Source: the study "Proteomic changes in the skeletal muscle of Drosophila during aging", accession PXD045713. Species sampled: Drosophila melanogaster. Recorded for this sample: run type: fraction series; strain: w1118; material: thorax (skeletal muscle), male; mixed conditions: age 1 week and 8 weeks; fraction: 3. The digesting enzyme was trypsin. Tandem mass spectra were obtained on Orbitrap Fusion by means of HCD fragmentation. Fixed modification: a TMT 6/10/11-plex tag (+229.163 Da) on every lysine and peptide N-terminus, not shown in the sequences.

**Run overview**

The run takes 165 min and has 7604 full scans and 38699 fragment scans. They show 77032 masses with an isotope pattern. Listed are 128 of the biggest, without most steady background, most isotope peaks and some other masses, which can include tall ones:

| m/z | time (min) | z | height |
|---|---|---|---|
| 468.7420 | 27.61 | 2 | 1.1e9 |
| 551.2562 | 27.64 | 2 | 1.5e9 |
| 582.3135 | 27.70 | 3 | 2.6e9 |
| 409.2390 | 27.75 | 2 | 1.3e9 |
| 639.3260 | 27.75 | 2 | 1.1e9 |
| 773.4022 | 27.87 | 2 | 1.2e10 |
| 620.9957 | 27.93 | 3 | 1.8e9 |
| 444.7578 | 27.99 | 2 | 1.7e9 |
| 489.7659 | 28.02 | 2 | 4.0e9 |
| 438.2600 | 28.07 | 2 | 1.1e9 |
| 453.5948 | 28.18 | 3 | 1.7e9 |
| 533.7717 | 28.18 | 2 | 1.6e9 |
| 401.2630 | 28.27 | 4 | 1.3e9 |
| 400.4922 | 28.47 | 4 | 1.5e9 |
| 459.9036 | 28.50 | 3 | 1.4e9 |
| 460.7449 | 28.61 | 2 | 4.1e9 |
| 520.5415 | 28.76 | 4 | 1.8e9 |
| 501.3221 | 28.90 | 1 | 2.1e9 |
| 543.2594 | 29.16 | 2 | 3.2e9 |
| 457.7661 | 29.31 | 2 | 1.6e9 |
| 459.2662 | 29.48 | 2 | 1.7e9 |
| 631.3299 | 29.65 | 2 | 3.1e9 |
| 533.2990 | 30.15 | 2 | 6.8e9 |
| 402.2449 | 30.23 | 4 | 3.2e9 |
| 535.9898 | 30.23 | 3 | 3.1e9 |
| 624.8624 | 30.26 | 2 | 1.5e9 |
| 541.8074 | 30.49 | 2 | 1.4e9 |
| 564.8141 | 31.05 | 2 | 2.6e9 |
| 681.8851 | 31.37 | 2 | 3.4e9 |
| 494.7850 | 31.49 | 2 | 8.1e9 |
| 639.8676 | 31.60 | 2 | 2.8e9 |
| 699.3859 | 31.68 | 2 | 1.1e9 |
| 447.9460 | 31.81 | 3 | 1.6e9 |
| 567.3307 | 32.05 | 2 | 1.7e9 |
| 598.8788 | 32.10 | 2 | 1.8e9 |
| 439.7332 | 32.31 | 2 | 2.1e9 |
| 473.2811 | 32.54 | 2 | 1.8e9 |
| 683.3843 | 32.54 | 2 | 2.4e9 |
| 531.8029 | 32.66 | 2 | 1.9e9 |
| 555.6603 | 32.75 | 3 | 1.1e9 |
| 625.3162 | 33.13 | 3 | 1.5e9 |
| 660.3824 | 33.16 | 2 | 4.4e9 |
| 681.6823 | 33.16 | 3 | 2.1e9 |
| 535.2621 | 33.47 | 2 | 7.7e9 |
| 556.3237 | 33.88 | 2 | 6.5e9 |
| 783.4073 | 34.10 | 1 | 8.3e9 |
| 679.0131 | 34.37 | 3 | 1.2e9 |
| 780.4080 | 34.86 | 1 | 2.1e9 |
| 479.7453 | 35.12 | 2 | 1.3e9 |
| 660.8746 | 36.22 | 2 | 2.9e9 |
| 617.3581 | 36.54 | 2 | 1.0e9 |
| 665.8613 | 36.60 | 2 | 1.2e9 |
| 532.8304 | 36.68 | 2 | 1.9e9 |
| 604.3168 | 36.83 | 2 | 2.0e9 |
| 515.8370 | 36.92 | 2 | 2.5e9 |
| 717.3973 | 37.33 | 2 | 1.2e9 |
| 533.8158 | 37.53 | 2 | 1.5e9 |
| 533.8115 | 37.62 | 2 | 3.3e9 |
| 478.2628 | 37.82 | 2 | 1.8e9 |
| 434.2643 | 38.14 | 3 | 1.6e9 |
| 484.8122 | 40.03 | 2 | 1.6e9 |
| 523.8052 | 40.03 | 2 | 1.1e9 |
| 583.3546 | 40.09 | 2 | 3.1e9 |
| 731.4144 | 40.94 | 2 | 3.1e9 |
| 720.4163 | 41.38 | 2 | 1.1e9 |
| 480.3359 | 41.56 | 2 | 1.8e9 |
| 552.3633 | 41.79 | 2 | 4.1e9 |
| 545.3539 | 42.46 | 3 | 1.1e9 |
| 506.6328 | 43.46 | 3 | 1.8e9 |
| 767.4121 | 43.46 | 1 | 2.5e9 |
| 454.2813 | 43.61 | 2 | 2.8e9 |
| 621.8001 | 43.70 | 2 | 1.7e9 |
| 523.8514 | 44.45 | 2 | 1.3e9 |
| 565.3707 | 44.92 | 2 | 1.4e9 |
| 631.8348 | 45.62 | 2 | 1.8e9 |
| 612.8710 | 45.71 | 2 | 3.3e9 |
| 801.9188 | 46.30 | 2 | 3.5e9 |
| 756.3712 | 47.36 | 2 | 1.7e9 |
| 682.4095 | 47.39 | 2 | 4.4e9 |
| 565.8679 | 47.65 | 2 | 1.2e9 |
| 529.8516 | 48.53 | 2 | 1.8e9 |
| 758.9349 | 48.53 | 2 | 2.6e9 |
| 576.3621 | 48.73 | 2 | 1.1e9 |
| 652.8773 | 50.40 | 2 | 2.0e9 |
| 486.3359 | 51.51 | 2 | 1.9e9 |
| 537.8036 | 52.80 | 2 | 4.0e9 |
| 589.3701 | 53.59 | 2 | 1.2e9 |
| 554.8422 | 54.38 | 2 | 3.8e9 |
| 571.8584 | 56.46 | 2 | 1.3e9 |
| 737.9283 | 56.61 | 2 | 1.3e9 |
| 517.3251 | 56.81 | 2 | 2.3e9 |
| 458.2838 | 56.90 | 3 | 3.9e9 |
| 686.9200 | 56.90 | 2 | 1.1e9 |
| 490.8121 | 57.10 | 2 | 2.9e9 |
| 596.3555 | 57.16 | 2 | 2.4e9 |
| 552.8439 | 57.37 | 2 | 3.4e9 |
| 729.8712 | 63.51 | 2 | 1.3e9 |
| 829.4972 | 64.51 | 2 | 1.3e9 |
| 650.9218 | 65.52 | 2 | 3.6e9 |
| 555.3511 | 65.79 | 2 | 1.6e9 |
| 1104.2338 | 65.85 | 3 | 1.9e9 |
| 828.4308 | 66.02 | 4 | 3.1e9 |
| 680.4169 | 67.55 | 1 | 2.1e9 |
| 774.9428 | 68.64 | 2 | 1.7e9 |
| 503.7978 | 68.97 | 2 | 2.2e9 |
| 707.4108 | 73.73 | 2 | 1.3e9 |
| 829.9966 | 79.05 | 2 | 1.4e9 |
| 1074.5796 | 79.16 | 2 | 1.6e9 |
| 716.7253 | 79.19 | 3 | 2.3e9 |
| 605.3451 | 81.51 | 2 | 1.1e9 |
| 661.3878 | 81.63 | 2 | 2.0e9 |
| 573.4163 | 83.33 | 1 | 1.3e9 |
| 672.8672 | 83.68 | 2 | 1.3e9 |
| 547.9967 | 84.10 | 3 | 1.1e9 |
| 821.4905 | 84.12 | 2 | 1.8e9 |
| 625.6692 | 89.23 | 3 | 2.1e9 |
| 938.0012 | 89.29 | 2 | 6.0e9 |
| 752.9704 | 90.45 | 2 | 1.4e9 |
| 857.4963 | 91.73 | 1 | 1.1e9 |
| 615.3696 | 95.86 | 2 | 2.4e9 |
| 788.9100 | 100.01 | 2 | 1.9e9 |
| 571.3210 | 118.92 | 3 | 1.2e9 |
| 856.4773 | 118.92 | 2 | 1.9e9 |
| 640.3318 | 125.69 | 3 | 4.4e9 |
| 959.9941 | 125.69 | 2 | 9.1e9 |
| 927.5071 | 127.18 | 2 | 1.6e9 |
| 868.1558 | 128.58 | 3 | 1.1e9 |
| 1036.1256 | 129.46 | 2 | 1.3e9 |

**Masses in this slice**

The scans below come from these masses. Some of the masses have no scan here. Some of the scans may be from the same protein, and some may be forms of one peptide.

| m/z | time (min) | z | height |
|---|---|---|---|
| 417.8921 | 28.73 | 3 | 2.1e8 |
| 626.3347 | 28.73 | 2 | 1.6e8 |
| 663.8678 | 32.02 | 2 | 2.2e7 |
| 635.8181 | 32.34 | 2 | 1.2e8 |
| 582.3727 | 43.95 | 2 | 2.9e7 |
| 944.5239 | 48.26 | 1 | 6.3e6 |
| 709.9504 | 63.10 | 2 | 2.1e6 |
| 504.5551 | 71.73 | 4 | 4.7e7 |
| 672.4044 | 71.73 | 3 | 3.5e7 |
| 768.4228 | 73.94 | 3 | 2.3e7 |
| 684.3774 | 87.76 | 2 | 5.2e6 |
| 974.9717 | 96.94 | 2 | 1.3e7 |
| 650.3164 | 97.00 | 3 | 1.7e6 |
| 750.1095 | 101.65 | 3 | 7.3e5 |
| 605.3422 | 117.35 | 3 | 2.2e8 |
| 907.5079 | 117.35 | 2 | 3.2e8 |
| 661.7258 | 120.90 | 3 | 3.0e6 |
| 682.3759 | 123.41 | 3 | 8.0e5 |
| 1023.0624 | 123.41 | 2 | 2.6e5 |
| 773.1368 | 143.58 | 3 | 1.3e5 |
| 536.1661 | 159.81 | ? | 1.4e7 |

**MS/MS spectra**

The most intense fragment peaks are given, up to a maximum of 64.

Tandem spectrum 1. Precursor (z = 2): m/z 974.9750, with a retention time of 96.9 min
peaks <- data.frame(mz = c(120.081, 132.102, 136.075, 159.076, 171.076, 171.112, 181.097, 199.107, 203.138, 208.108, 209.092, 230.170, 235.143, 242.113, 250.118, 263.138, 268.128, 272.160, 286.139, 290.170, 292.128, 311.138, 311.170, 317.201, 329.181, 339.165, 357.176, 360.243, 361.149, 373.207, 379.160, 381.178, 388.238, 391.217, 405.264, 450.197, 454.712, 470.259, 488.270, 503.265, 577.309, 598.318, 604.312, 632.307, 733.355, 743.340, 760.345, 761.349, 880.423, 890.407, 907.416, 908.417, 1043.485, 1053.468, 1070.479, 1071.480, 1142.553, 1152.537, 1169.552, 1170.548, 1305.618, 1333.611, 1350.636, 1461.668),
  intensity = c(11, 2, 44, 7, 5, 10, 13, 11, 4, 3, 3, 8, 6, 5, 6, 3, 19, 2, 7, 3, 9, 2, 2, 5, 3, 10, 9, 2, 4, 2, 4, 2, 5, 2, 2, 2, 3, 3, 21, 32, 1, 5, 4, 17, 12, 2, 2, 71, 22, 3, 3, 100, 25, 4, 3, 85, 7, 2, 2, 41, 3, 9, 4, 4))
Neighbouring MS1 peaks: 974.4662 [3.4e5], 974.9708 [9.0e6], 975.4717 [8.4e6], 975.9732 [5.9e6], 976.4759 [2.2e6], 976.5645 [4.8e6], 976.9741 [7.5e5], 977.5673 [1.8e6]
Peptide: SADEEFYVYQPTSAL
Match confidence: 0.99
From: Beta-lactamase-like protein 2 homolog (CG12375, Q9VLS9)
Identified fragments:
immonium F	120.081
y1	132.102
immonium Y	136.075
internal SA	159.076
internal PT-CO	171.112
internal PT-H2O	181.097
internal PT	199.107
y2	203.138
whole tag	230.170
internal YV-CO	235.143
internal YV	263.138
internal PTS-H2O	268.128
y3-H2O	272.160
internal PTS	286.139
y3	290.170
internal YQ	292.128
internal FY	311.138
b1	317.201
internal PTSA	357.176
a2	360.243
y4-H2O	373.207
b2	388.238
y4	391.217
y5-H2O	470.259
y5	488.270
b3	503.265
y6-H2O	598.318
a4	604.312
b4	632.307
a5	733.355
b5-H2O	743.340
b5	761.349
a6	880.423
b6-H2O	890.407
b6	908.417
a7	1043.485
b7-H2O	1053.468
b7	1071.480
a8	1142.553
b8-H2O	1152.537
b8	1170.548
a9	1305.618
b9	1333.611
b10	1461.668

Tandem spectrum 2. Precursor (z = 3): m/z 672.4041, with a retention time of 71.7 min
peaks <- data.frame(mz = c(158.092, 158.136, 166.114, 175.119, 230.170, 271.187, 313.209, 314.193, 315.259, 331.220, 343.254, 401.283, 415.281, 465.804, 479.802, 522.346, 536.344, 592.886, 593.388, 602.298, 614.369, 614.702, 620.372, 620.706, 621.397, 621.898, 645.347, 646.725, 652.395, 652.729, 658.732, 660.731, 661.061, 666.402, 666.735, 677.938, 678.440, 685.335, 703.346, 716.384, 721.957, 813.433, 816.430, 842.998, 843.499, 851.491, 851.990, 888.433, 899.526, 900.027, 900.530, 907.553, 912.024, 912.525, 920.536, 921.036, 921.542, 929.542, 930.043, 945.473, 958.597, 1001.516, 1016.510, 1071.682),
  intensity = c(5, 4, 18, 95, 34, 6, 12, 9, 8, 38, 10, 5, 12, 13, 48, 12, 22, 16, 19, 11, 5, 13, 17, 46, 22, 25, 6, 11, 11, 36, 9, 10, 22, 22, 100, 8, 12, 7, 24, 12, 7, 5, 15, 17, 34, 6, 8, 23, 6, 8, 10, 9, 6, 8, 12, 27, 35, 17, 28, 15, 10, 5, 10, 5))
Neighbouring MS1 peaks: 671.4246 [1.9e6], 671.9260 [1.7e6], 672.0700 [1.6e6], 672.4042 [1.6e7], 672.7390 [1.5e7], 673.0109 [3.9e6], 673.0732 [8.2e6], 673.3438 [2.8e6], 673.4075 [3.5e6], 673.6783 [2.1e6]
Peptide: IKEEILGLSQDRR
Match confidence: 0.99
From: Synapse-associated protein of 47 kDa (Sap47, Q960T2)
Identified fragments:
y1-NH3	158.092
y2^2+	166.114
y1	175.119
whole tag	230.170
y2-H2O	313.209
y2-NH3	314.193
a1	315.259
y2	331.220
b1	343.254
b3^2+	415.281
b4^2+	479.802
b5^2+	536.344
b6^2+	592.886
b6^2+ iso1	593.388
b7^2+	621.397
b7^2+ iso1	621.898
prec-H2O^3+	666.402
prec-NH3^3+	666.735
b8^2+	677.938
b8^2+ iso1	678.440
y7-H2O	813.433
b11^2+	842.998
b11^2+ iso1	843.499
b4	958.597
b5	1071.682
Probably co-isolated: QEDTLEALGDASFVHR, charge 3, m/z 673.01; its peaks: b3 602.298, y5 645.347, b4 703.346, y6 716.384, b5 816.430, y8 888.433, b6 945.473, y9 1001.516, b7 1016.510

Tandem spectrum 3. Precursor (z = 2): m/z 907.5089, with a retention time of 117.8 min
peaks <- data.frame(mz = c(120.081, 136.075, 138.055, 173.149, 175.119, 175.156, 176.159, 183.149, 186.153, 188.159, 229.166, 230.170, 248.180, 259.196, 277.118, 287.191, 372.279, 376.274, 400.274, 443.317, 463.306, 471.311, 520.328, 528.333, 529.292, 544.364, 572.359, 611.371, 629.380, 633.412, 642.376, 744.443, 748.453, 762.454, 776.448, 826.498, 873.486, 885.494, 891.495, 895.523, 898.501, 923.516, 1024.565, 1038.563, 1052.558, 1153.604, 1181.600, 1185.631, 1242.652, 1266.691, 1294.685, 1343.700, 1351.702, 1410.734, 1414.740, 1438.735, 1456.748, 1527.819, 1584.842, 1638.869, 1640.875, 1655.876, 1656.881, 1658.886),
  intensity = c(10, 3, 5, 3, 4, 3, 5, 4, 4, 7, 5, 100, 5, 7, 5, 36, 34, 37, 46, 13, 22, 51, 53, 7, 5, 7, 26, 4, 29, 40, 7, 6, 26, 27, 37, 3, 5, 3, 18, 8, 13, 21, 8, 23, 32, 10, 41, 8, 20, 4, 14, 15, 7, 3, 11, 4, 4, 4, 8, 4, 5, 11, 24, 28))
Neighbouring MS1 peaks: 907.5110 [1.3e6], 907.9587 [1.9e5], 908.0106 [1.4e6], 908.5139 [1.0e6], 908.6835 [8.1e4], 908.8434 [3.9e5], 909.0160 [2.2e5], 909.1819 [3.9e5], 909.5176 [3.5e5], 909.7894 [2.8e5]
Peptide: GLATGFFEELGSK
Match confidence: 0.99
From: Protein Turandot A (TotA, Q8IN44)
Identified fragments:
immonium F	120.081
whole tag	230.170
a1	259.196
internal FE	277.118
b1	287.191
a2	372.279
y1	376.274
b2	400.274
a3	443.317
y2	463.306
b3	471.311
y3	520.328
a4	544.364
b4	572.359
b5-H2O	611.371
b5	629.380
y4	633.412
y5-H2O	744.443
a6	748.453
y5	762.454
b6	776.448
y6-H2O	873.486
y6	891.495
a7	895.523
prec-H2O^2+	898.501
b7	923.516
a8	1024.565
y7	1038.563
b8	1052.558
a9	1153.604
b9	1181.600
y8	1185.631
y9	1242.652
a10	1266.691
b10	1294.685
y10	1343.700
b11	1351.702
a12	1410.734
y11	1414.740
b12	1438.735
y12	1527.819

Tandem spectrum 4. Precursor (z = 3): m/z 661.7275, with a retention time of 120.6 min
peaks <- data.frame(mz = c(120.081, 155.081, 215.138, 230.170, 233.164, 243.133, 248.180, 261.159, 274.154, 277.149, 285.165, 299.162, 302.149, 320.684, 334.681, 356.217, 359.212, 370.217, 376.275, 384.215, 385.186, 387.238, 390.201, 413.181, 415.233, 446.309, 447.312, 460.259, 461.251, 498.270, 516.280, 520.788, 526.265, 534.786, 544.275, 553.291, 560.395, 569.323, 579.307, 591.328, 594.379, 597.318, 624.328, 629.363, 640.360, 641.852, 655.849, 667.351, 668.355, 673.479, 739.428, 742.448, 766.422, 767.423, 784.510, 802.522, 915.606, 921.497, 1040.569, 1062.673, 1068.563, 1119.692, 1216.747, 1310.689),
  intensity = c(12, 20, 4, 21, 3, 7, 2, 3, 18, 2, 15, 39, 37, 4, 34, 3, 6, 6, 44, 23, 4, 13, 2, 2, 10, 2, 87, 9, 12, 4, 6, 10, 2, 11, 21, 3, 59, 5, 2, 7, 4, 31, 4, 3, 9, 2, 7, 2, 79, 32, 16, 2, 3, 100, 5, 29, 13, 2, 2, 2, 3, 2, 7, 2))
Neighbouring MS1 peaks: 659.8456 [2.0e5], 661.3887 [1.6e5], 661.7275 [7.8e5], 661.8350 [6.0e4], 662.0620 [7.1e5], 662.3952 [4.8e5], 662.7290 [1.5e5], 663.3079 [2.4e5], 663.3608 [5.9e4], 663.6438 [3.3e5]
Peptide: ETHAVPGFLELLAK
Match confidence: 0.99
From: Ribonuclease Z, mitochondrial (RNaseZ, Q8MKW7)
Identified fragments:
immonium F	120.081
internal PG	155.081
internal LE-CO	215.138
whole tag	230.170
internal FL-CO	233.164
internal LE	243.133
internal FL	261.159
b3^2+	299.162
internal PGF	302.149
b4^2+	334.681
internal LEL	356.217
b1	359.212
y1	376.275
b5^2+	384.215
internal FLE	390.201
internal PGFL	415.233
y2	447.312
b2	460.259
b7^2+	461.251
b8^2+	534.786
internal PGFLE	544.275
y3	560.395
a3	569.323
b3-H2O	579.307
b9^2+	591.328
b3	597.318
a4	640.360
b10^2+	655.849
b4	668.355
y4	673.479
a5	739.428
b5	767.423
y5-H2O	784.510
y5	802.522
y6	915.606
b7	921.497
a8	1040.569
y7	1062.673
b8	1068.563
y8	1119.692
y9	1216.747
b10	1310.689

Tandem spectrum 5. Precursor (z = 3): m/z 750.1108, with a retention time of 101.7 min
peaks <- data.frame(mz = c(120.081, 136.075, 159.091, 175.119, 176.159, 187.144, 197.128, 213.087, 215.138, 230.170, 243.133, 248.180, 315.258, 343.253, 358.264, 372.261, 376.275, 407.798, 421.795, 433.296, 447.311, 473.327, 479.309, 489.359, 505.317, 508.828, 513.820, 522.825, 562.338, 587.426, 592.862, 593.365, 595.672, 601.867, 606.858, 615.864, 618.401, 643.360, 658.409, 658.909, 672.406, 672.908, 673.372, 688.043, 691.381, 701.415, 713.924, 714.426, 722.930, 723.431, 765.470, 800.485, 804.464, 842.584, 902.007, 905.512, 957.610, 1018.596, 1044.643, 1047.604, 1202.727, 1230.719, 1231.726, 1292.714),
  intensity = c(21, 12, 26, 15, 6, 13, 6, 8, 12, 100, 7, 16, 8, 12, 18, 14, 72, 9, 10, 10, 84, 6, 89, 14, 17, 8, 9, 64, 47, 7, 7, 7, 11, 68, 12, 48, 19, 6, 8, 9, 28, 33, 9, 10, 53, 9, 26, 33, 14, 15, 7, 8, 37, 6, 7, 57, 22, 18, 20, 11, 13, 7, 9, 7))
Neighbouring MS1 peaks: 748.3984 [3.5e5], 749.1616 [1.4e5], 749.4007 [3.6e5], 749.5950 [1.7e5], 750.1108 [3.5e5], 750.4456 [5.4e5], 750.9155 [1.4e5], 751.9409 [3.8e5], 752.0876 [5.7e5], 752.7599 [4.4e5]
Peptide: KGVVDSWLTLEDAK
Match confidence: 0.99
From: Extended synaptotagmin-like protein 2, isoform C (Esyt2, A0A0B4K6F9)
Identified fragments:
immonium W	159.091
internal LT-CO	187.144
internal LT-H2O	197.128
internal LT	215.138
whole tag	230.170
internal LE	243.133
y1-H2O	358.264
b3^2+	372.261
y1	376.275
b4^2+	421.795
y2	447.311
b5^2+	479.309
b6-H2O^2+	513.820
b6^2+	522.825
y3	562.338
b1	587.426
b7-H2O^2+	606.858
b7^2+	615.864
b8^2+	672.406
b8^2+ iso1	672.908
y4-H2O	673.372
y4	691.381
b9-H2O^2+	713.924
b9-H2O^2+ iso1	714.426
b9^2+	722.930
b9^2+ iso1	723.431
y5	804.464
b4	842.584
y6	905.512
b5	957.610
y7	1018.596
b6	1044.643
a7	1202.727
b7	1230.719
b7 iso1	1231.726

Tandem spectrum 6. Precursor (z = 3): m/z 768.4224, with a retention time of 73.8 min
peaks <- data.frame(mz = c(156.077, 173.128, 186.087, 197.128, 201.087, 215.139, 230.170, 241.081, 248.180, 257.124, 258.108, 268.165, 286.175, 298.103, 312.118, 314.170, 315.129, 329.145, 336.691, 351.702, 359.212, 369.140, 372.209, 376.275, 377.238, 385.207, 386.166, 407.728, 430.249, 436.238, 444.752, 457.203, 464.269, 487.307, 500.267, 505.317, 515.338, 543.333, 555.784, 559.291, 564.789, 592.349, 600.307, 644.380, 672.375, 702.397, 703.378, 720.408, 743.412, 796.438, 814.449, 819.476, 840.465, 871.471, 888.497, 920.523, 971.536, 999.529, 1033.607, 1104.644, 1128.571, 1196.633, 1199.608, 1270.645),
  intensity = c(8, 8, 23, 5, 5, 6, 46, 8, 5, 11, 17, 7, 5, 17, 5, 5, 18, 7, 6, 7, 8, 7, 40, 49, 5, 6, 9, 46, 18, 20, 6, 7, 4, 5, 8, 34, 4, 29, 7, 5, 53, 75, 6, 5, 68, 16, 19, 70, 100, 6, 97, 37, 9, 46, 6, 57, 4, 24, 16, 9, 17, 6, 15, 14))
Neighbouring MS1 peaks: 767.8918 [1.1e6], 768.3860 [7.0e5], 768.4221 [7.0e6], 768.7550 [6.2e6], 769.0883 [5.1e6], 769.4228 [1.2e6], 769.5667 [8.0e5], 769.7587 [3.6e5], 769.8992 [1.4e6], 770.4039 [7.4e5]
Peptide: EAIEAAGQEAAITVQSEK
Match confidence: 0.99
From: Nucleolar protein 56 (Nop56, Q8IGT5)
Identified fragments:
internal GQ	186.087
internal IT-H2O	197.128
internal EA	201.087
internal IT	215.139
whole tag	230.170
internal AGQ	257.124
internal QE	258.108
internal AIT-H2O	268.165
internal AIT	286.175
internal AIE	314.170
internal GQE	315.129
internal QEA	329.145
y4-H2O^2+	351.702
b1	359.212
y1	376.275
internal AIEA	385.207
internal AGQE	386.166
b2	430.249
y2-H2O	487.307
y2	505.317
a3	515.338
b3	543.333
y3	592.349
a4	644.380
b4	672.375
y4-H2O	702.397
y4-NH3	703.378
y4	720.408
b5	743.412
b6-H2O	796.438
b6	814.449
y5	819.476
b7	871.471
y6	920.523
a8	971.536
b8	999.529
y7	1033.607
y8	1104.644
b9	1128.571
b10	1199.608
b11	1270.645

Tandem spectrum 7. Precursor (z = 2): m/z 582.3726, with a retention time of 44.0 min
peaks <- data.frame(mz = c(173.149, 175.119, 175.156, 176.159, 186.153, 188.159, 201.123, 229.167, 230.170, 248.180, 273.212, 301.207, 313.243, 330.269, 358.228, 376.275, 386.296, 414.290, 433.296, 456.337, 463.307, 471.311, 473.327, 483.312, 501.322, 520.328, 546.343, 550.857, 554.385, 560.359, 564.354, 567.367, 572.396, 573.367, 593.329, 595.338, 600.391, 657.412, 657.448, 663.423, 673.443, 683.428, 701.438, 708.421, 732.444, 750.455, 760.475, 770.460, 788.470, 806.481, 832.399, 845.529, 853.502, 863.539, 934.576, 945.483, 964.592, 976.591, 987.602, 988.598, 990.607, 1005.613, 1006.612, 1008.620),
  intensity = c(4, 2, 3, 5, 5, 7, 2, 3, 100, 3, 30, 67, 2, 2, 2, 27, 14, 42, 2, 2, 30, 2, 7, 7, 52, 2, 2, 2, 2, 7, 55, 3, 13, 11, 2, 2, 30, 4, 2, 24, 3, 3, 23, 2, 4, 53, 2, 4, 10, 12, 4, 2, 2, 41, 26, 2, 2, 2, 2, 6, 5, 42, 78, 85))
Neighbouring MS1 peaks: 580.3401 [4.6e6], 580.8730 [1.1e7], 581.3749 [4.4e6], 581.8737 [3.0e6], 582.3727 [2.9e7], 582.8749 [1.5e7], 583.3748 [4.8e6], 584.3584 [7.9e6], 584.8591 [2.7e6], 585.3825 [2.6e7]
Peptide: ALSVTSK
Match confidence: 0.95
From: Frequenin-1 (Frq1, P37236)
Identified fragments:
internal LS	201.123
whole tag	230.170
a1	273.212
b1	301.207
y1	376.275
a2	386.296
b2	414.290
y2	463.307
a3	473.327
b3-H2O	483.312
b3	501.322
y3-H2O	546.343
y3	564.354
a4	572.396
prec-H2O^2+	573.367
b4	600.391
y4	663.423
a5	673.443
b5-H2O	683.428
b5	701.438
y5-H2O	732.444
y5	750.455
a6	760.475
b6-H2O	770.460
b6	788.470
y6-H2O	845.529
y6	863.539

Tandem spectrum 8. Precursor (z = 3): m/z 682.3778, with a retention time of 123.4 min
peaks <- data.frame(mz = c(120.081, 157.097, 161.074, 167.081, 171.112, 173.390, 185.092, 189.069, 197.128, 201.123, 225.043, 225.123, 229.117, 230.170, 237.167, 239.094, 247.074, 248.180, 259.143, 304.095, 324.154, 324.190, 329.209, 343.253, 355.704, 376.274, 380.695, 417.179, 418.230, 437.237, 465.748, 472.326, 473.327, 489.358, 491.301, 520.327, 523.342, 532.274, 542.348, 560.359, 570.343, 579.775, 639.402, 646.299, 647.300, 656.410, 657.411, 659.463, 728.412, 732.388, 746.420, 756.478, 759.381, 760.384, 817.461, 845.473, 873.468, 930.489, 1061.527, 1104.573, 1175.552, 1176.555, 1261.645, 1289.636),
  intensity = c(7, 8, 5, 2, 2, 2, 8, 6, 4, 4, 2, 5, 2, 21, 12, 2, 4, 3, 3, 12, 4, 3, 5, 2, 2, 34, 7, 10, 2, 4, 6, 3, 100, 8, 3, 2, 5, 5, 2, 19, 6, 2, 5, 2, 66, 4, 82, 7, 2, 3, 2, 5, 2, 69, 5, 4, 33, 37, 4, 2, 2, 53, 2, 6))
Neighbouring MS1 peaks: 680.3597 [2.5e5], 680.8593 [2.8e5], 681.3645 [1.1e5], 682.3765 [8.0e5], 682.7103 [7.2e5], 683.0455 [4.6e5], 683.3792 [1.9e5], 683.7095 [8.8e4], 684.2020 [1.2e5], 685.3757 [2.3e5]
Peptide: GMNDLLGMDLVPSPK
Match confidence: 0.99
From: Cytochrome c oxidase subunit 5A, mitochondrial (COX5A, Q94514)
Identified fragments:
internal PS-CO	157.097
internal GM-CO	161.074
internal PS-H2O	167.081
internal LG	171.112
internal PS	185.092
internal GM	189.069
internal VP	197.128
internal DL-CO	201.123
internal DL	229.117
whole tag	230.170
y2^2+	237.167
internal MD	247.074
internal GMD	304.095
y4^2+	329.209
y1	376.274
internal LGMD	417.179
b2	418.230
y2	473.327
b3	532.274
y3-H2O	542.348
y3	560.359
y4-H2O	639.402
b4	647.300
y4	657.411
a5	732.388
y5	756.478
b5	760.384
a6	845.473
b6	873.468
b7	930.489
b8	1061.527
b9	1176.555
a10	1261.645
b10	1289.636

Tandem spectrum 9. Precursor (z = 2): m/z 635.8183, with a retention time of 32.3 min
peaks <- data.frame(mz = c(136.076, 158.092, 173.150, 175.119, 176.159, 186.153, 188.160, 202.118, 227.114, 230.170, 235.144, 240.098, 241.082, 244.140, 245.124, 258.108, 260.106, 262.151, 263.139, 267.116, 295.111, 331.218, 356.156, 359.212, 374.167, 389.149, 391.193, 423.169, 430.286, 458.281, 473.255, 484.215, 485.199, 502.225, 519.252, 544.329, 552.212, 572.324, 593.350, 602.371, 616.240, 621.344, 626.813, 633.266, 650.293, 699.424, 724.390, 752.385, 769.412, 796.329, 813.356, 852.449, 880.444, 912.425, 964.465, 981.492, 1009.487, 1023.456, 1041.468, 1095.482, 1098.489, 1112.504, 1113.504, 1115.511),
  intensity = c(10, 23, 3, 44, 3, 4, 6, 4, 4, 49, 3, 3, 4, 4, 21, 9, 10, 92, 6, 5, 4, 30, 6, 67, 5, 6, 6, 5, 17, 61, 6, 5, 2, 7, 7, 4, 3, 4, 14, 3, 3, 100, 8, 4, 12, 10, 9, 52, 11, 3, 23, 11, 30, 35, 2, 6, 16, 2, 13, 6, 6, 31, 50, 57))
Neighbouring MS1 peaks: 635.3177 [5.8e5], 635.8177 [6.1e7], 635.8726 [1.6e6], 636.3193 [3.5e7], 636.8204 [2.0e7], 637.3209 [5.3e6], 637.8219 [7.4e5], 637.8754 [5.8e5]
Peptide: EVYMQESR
Match confidence: 0.99
From: Mitochondrial transcription factor A, isoform B (TFAM, Q86BR8)
Identified fragments:
immonium Y	136.076
y1-NH3	158.092
y1	175.119
whole tag	230.170
internal VY-CO	235.144
internal QE-H2O	240.098
y2-H2O	244.140
y2-NH3	245.124
internal QE	258.108
internal MQ	260.106
y2	262.151
internal VY	263.139
internal YM-CO	267.116
internal YM	295.111
a1	331.218
b1	359.212
y3-NH3	374.167
internal MQE	389.149
y3	391.193
internal YMQ	423.169
a2	430.286
b2	458.281
y4-NH3	502.225
y4	519.252
internal YMQE	552.212
a3	593.350
b3	621.344
prec-H2O^2+	626.813
y5-NH3	633.266
y5	650.293
a4	724.390
b4	752.385
y6-NH3	796.329
y6	813.356
a5	852.449
b5	880.444
y7	912.425
a6	981.492
b6	1009.487

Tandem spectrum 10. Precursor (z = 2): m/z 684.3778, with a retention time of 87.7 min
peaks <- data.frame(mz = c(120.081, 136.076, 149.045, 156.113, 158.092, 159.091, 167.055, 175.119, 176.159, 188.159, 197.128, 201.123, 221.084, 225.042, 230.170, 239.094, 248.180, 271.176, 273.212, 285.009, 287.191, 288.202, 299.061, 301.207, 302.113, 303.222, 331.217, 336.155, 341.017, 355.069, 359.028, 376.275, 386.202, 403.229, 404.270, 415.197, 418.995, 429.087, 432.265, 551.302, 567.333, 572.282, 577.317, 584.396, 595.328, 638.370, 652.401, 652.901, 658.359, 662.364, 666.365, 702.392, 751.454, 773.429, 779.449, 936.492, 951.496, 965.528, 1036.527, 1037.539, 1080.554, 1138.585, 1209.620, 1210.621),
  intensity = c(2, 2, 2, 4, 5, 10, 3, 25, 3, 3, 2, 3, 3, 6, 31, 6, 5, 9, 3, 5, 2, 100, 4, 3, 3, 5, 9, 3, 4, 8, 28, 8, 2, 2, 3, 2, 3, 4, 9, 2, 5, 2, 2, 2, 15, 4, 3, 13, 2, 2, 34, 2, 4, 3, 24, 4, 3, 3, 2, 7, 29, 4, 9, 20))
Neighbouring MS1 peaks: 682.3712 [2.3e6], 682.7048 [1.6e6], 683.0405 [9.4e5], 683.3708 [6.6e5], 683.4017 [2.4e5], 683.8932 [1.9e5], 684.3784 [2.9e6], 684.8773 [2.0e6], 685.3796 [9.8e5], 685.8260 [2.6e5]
Peptide: TTYALWDLR
Match confidence: 0.99
From: BcDNA.GH08312 (Sap-r, Q9Y125)
Identified fragments:
immonium Y	136.076
y1-NH3	158.092
immonium W	159.091
y1	175.119
whole tag	230.170
y2-NH3	271.176
y2	288.202
internal WD	302.113
a1	303.222
b1	331.217
internal TYA	336.155
y3-NH3	386.202
y3	403.229
a2	404.270
internal LWD	415.197
b2	432.265
a3	567.333
y4-NH3	572.282
b3-H2O	577.317
b3	595.328
a4	638.370
b4	666.365
y5	702.392
a5	751.454
y6	773.429
b5	779.449
y7	936.492
b6	965.528
y8	1037.539
b7	1080.554

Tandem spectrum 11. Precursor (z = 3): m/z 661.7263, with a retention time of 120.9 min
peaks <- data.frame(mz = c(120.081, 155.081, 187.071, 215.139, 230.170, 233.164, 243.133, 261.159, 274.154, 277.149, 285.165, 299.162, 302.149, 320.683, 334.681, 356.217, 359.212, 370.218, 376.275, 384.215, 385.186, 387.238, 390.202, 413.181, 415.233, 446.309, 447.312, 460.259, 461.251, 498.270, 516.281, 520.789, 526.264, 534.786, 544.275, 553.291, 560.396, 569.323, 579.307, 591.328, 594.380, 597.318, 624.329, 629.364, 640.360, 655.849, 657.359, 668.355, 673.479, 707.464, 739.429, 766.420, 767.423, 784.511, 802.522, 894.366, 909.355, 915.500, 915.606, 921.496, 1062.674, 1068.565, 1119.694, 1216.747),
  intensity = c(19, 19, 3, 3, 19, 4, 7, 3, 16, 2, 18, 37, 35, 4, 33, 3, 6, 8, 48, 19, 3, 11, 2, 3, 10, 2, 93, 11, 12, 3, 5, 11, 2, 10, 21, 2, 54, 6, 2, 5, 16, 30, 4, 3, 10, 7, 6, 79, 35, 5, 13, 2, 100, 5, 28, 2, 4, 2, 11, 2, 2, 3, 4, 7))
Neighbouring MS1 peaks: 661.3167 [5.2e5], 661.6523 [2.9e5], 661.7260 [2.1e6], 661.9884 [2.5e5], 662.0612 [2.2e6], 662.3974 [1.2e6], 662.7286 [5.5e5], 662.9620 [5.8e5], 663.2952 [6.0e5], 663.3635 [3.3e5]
Same precursor as scan 4 and at about the same time. Recurring here: that scan's y2, y3, y4, y5, y6, y7, y8 and y9.
Peptide: ETHAVPGFLELLAK
Match confidence: 0.99
From: Ribonuclease Z, mitochondrial (RNaseZ, Q8MKW7)
Identified fragments:
immonium F	120.081
internal PG	155.081
internal LE-CO	215.139
whole tag	230.170
internal FL-CO	233.164
internal LE	243.133
internal FL	261.159
b3^2+	299.162
internal PGF	302.149
b4^2+	334.681
internal LEL	356.217
b1	359.212
y1	376.275
b5^2+	384.215
internal FLE	390.202
internal PGFL	415.233
y2	447.312
b2	460.259
b7^2+	461.251
b8^2+	534.786
internal PGFLE	544.275
y3	560.396
a3	569.323
b3-H2O	579.307
b9^2+	591.328
b3	597.318
a4	640.360
b10^2+	655.849
internal PGFLEL	657.359
b4	668.355
y4	673.479
a5	739.429
b5	767.423
y5-H2O	784.511
y5	802.522
y6	915.606
b7	921.496
y7	1062.674
b8	1068.565
y8	1119.694
y9	1216.747

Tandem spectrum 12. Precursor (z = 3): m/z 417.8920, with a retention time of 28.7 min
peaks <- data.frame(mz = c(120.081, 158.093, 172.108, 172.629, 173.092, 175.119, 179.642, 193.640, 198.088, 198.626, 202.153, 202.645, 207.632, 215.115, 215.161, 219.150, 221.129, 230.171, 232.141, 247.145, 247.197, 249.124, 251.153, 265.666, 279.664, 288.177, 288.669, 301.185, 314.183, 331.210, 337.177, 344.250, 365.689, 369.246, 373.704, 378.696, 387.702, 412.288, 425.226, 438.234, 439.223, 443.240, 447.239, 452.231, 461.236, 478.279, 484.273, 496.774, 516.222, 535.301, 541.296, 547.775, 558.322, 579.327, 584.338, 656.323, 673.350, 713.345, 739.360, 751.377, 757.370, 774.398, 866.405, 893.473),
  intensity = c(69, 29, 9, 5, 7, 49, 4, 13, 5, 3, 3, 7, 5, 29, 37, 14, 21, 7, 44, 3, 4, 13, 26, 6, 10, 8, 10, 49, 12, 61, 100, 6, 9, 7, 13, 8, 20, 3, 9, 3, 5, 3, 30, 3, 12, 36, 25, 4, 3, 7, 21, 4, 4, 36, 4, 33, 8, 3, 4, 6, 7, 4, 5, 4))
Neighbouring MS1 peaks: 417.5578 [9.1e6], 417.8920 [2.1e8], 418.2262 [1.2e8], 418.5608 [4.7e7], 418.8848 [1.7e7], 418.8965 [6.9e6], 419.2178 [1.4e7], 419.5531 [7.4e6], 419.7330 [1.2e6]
Peptide: RDGDTFVGR
Match confidence: 0.99
From: CG7409 (Dmel\CG7409, Q9VSA9)
Identified fragments:
immonium F	120.081
y1-NH3	158.093
y1	175.119
b1^2+	193.640
y2-NH3	215.115
internal FV-CO	219.150
internal TF-CO	221.129
whole tag	230.171
y2	232.141
internal FV	247.145
internal TF	249.124
b2^2+	251.153
b3^2+	279.664
y3-NH3	314.183
y3	331.210
b4^2+	337.177
b5-H2O^2+	378.696
b5^2+	387.702
b6-H2O^2+	452.231
b6^2+	461.236
y4	478.279
b2-NH3	484.273
b3-NH3	541.296
b3	558.322
y5	579.327
b4-NH3	656.323
b4	673.350
y7	751.377
b5-NH3	757.370
b5	774.398
y8	866.405

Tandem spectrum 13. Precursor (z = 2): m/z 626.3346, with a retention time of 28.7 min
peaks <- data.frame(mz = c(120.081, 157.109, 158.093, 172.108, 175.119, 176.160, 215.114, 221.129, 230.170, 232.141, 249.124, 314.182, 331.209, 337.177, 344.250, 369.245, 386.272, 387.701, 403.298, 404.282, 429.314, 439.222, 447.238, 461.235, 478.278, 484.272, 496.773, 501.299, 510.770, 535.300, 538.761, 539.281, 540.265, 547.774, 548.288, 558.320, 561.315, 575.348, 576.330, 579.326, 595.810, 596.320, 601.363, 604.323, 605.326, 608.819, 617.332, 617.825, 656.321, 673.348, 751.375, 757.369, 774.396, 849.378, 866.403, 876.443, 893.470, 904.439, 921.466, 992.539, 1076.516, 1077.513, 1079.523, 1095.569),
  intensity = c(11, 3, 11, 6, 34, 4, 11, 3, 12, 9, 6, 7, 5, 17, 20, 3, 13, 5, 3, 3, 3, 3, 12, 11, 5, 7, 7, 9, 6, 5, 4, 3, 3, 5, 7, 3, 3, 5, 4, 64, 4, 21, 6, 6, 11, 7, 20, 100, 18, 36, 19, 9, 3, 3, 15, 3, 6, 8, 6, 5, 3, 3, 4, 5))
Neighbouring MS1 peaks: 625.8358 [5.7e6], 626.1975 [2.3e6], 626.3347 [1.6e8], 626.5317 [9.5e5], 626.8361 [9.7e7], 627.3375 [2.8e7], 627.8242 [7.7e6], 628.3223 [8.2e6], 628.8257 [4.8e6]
Same neutral mass as scan 12, in a different charge state and at about the same time. Shared peaks include scan 12's b6^2+, y1, y2, y3, y4, y5, y7 and y8.
Peptide: RDGDTFVGR
Match confidence: 0.99
From: CG7409 (Dmel\CG7409, Q9VSA9)
Identified fragments:
immonium F	120.081
y1-H2O	157.109
y1-NH3	158.093
y1	175.119
y2-NH3	215.114
internal TF-CO	221.129
whole tag	230.170
y2	232.141
internal TF	249.124
y3-NH3	314.182
y3	331.209
b4^2+	337.177
b1	386.272
b5^2+	387.701
b6^2+	461.235
y4	478.278
b2-NH3	484.272
b2	501.299
b7^2+	510.770
b8^2+	539.281
b3	558.320
y5-H2O	561.315
y5	579.326
prec-H2O^2+	617.332
prec-NH3^2+	617.825
b4-NH3	656.321
b4	673.348
y7	751.375
b5-NH3	757.369
b5	774.396
y8-NH3	849.378
y8	866.403
a6	893.470
b6-NH3	904.439
b6	921.466

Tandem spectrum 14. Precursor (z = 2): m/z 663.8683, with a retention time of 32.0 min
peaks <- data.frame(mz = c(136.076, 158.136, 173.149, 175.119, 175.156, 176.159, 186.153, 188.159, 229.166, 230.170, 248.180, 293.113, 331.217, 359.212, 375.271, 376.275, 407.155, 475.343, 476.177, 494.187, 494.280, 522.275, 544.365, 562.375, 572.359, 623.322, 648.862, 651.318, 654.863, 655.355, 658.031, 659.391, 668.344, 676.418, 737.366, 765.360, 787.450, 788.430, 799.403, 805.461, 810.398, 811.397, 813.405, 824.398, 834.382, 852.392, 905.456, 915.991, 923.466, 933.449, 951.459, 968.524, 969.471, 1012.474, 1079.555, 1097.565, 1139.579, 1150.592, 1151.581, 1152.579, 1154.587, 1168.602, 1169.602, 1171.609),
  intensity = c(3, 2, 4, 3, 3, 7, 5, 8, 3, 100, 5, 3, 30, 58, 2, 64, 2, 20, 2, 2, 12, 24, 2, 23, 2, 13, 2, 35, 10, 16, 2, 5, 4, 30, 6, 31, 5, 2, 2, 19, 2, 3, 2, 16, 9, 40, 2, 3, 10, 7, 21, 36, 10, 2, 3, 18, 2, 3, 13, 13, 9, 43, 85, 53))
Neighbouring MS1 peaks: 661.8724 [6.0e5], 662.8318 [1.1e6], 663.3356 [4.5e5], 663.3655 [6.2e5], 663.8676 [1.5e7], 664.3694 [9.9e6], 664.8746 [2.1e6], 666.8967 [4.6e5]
Peptide: EYENSVK
Match confidence: 0.99
From: RNA polymerase II-associated protein 3 (spag, Q86PC1)
Identified fragments:
immonium Y	136.076
whole tag	230.170
internal YE	293.113
a1	331.217
b1	359.212
y1	376.275
internal YEN	407.155
y2	475.343
internal YENS	494.187
a2	494.280
b2	522.275
y3-H2O	544.365
y3	562.375
a3	623.322
b3	651.318
prec-H2O^2+	654.863
prec-NH3^2+	655.355
y4-NH3	659.391
y4	676.418
a4	737.366
b4	765.360
y5-H2O	787.450
y5-NH3	788.430
y5	805.461
a5	824.398
b5-H2O	834.382
b5	852.392
a6	923.466
b6-H2O	933.449
b6	951.459
y6	968.524

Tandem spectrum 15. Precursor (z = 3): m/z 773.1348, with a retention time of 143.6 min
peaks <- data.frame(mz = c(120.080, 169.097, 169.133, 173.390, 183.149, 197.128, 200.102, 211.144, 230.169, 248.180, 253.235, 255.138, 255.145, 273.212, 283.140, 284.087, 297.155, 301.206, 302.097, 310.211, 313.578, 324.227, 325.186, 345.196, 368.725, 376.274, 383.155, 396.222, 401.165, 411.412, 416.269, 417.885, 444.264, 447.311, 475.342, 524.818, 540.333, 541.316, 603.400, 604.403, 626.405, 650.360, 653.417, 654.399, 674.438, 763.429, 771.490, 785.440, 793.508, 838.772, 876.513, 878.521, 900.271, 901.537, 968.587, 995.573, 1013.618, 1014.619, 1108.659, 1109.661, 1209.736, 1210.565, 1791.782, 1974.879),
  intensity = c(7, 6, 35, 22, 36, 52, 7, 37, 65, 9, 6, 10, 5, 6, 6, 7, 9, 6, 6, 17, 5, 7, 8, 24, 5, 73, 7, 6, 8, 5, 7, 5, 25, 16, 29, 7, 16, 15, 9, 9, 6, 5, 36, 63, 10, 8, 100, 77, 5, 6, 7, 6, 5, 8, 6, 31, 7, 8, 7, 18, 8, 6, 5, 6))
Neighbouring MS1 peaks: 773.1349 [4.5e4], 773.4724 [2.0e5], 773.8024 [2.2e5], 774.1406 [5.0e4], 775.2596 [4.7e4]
Peptide: DVPIMPLLPVIEPAQVK
Match confidence: 0.99
From: BcDNA.GH08312 (Sap-r, Q9Y125)
Identified fragments:
internal PA	169.097
internal VP-CO	169.133
internal PI-CO	183.149
internal VP	197.128
internal AQ	200.102
internal PI	211.144
whole tag	230.169
internal PAQ	297.155
internal VPI	310.211
internal PLL	324.227
b1	345.196
y1	376.274
internal PAQV	396.222
a2	416.269
b2	444.264
y2	475.342
b3	541.316
y3	603.400
a4	626.405
b4	654.399
y4	674.438
y5	771.490
b5	785.440
b7	995.573
y7	1013.618
y7 iso1	1014.619
b8	1108.659
y9	1209.736

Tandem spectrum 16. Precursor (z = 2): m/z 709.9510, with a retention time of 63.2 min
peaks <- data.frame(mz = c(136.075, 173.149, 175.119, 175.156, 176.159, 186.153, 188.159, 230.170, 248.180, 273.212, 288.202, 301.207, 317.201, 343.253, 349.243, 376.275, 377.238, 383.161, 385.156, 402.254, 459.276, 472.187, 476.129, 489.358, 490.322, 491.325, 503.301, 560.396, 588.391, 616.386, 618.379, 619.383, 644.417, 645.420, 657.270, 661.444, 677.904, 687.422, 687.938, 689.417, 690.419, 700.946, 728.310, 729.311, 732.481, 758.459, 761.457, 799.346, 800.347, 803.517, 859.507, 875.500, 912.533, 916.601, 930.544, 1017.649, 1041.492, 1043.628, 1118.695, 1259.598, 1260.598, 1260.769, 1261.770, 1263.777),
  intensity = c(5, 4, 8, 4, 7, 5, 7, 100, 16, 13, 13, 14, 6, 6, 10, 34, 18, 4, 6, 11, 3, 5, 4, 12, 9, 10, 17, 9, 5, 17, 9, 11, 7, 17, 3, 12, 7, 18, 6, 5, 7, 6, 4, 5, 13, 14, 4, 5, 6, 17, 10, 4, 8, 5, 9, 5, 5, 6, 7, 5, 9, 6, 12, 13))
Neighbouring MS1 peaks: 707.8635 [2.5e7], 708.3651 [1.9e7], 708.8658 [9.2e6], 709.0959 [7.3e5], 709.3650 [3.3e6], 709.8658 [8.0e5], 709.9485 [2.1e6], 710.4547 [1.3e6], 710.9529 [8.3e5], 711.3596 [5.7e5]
Peptide: ATTLAATAIK
Match confidence: 0.99
From: IP01388p (CG6911, Q9W4F9)
Identified fragments:
whole tag	230.170
a1	273.212
b1	301.207
y1	376.275
b2	402.254
y2	489.358
b3	503.301
y3	560.396
a4	588.391
b4	616.386
y4-NH3	644.417
y4	661.444
b5	687.422
prec-H2O^2+	700.946
y5	732.481
b6	758.459
y6	803.517
b7	859.507
b8-H2O	912.533
y7	916.601
b8	930.544
y8	1017.649
b9	1043.628
y9	1118.695

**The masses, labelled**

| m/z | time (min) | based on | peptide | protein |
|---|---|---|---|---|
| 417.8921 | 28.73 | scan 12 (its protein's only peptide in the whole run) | RDGDTFVGR | CG7409 (Q9VSA9) (rests on one peptide) |
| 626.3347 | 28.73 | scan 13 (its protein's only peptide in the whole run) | RDGDTFVGR | CG7409 (Q9VSA9) (rests on one peptide) |
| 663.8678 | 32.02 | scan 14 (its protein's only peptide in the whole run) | EYENSVK | spag (rests on one peptide) |
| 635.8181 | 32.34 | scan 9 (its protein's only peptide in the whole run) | EVYMQESR | TFAM (rests on one peptide) |
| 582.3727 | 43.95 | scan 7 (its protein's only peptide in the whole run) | ALSVTSK | Frq1 (rests on one peptide) |
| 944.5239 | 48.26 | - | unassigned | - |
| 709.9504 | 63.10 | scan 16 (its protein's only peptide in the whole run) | ATTLAATAIK | IP01388p (Q9W4F9) (rests on one peptide) |
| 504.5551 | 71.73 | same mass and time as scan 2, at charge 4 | IKEEILGLSQDRR | Sap47 |
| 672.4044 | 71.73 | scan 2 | IKEEILGLSQDRR | Sap47 |
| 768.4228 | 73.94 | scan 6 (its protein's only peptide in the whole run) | EAIEAAGQEAAITVQSEK | Nop56 (rests on one peptide) |
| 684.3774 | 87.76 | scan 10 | TTYALWDLR | Sap-r |
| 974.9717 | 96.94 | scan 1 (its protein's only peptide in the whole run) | SADEEFYVYQPTSAL | CG12375 (rests on one peptide) |
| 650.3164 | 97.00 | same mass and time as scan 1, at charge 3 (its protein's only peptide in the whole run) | SADEEFYVYQPTSAL | CG12375 (rests on one peptide) |
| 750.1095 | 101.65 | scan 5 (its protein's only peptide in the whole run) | KGVVDSWLTLEDAK | Esyt2 (rests on one peptide) |
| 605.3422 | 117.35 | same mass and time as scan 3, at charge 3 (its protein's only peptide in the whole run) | GLATGFFEELGSK | TotA (rests on one peptide) |
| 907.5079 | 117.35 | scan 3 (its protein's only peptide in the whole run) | GLATGFFEELGSK | TotA (rests on one peptide) |
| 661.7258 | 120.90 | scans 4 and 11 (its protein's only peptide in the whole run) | ETHAVPGFLELLAK | RNaseZ (rests on one peptide) |
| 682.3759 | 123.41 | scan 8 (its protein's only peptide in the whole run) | GMNDLLGMDLVPSPK | COX5A (rests on one peptide) |
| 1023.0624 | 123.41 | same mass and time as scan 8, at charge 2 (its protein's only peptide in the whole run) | GMNDLLGMDLVPSPK | COX5A (rests on one peptide) |
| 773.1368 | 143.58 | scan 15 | DVPIMPLLPVIEPAQVK | Sap-r |
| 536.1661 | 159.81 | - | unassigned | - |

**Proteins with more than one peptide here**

- Scans 10 and 15: 2 peptides of BcDNA.GH08312 (Sap-r, Q9Y125). These scans cover residues 369-385 and 613-621 of its 953 residues.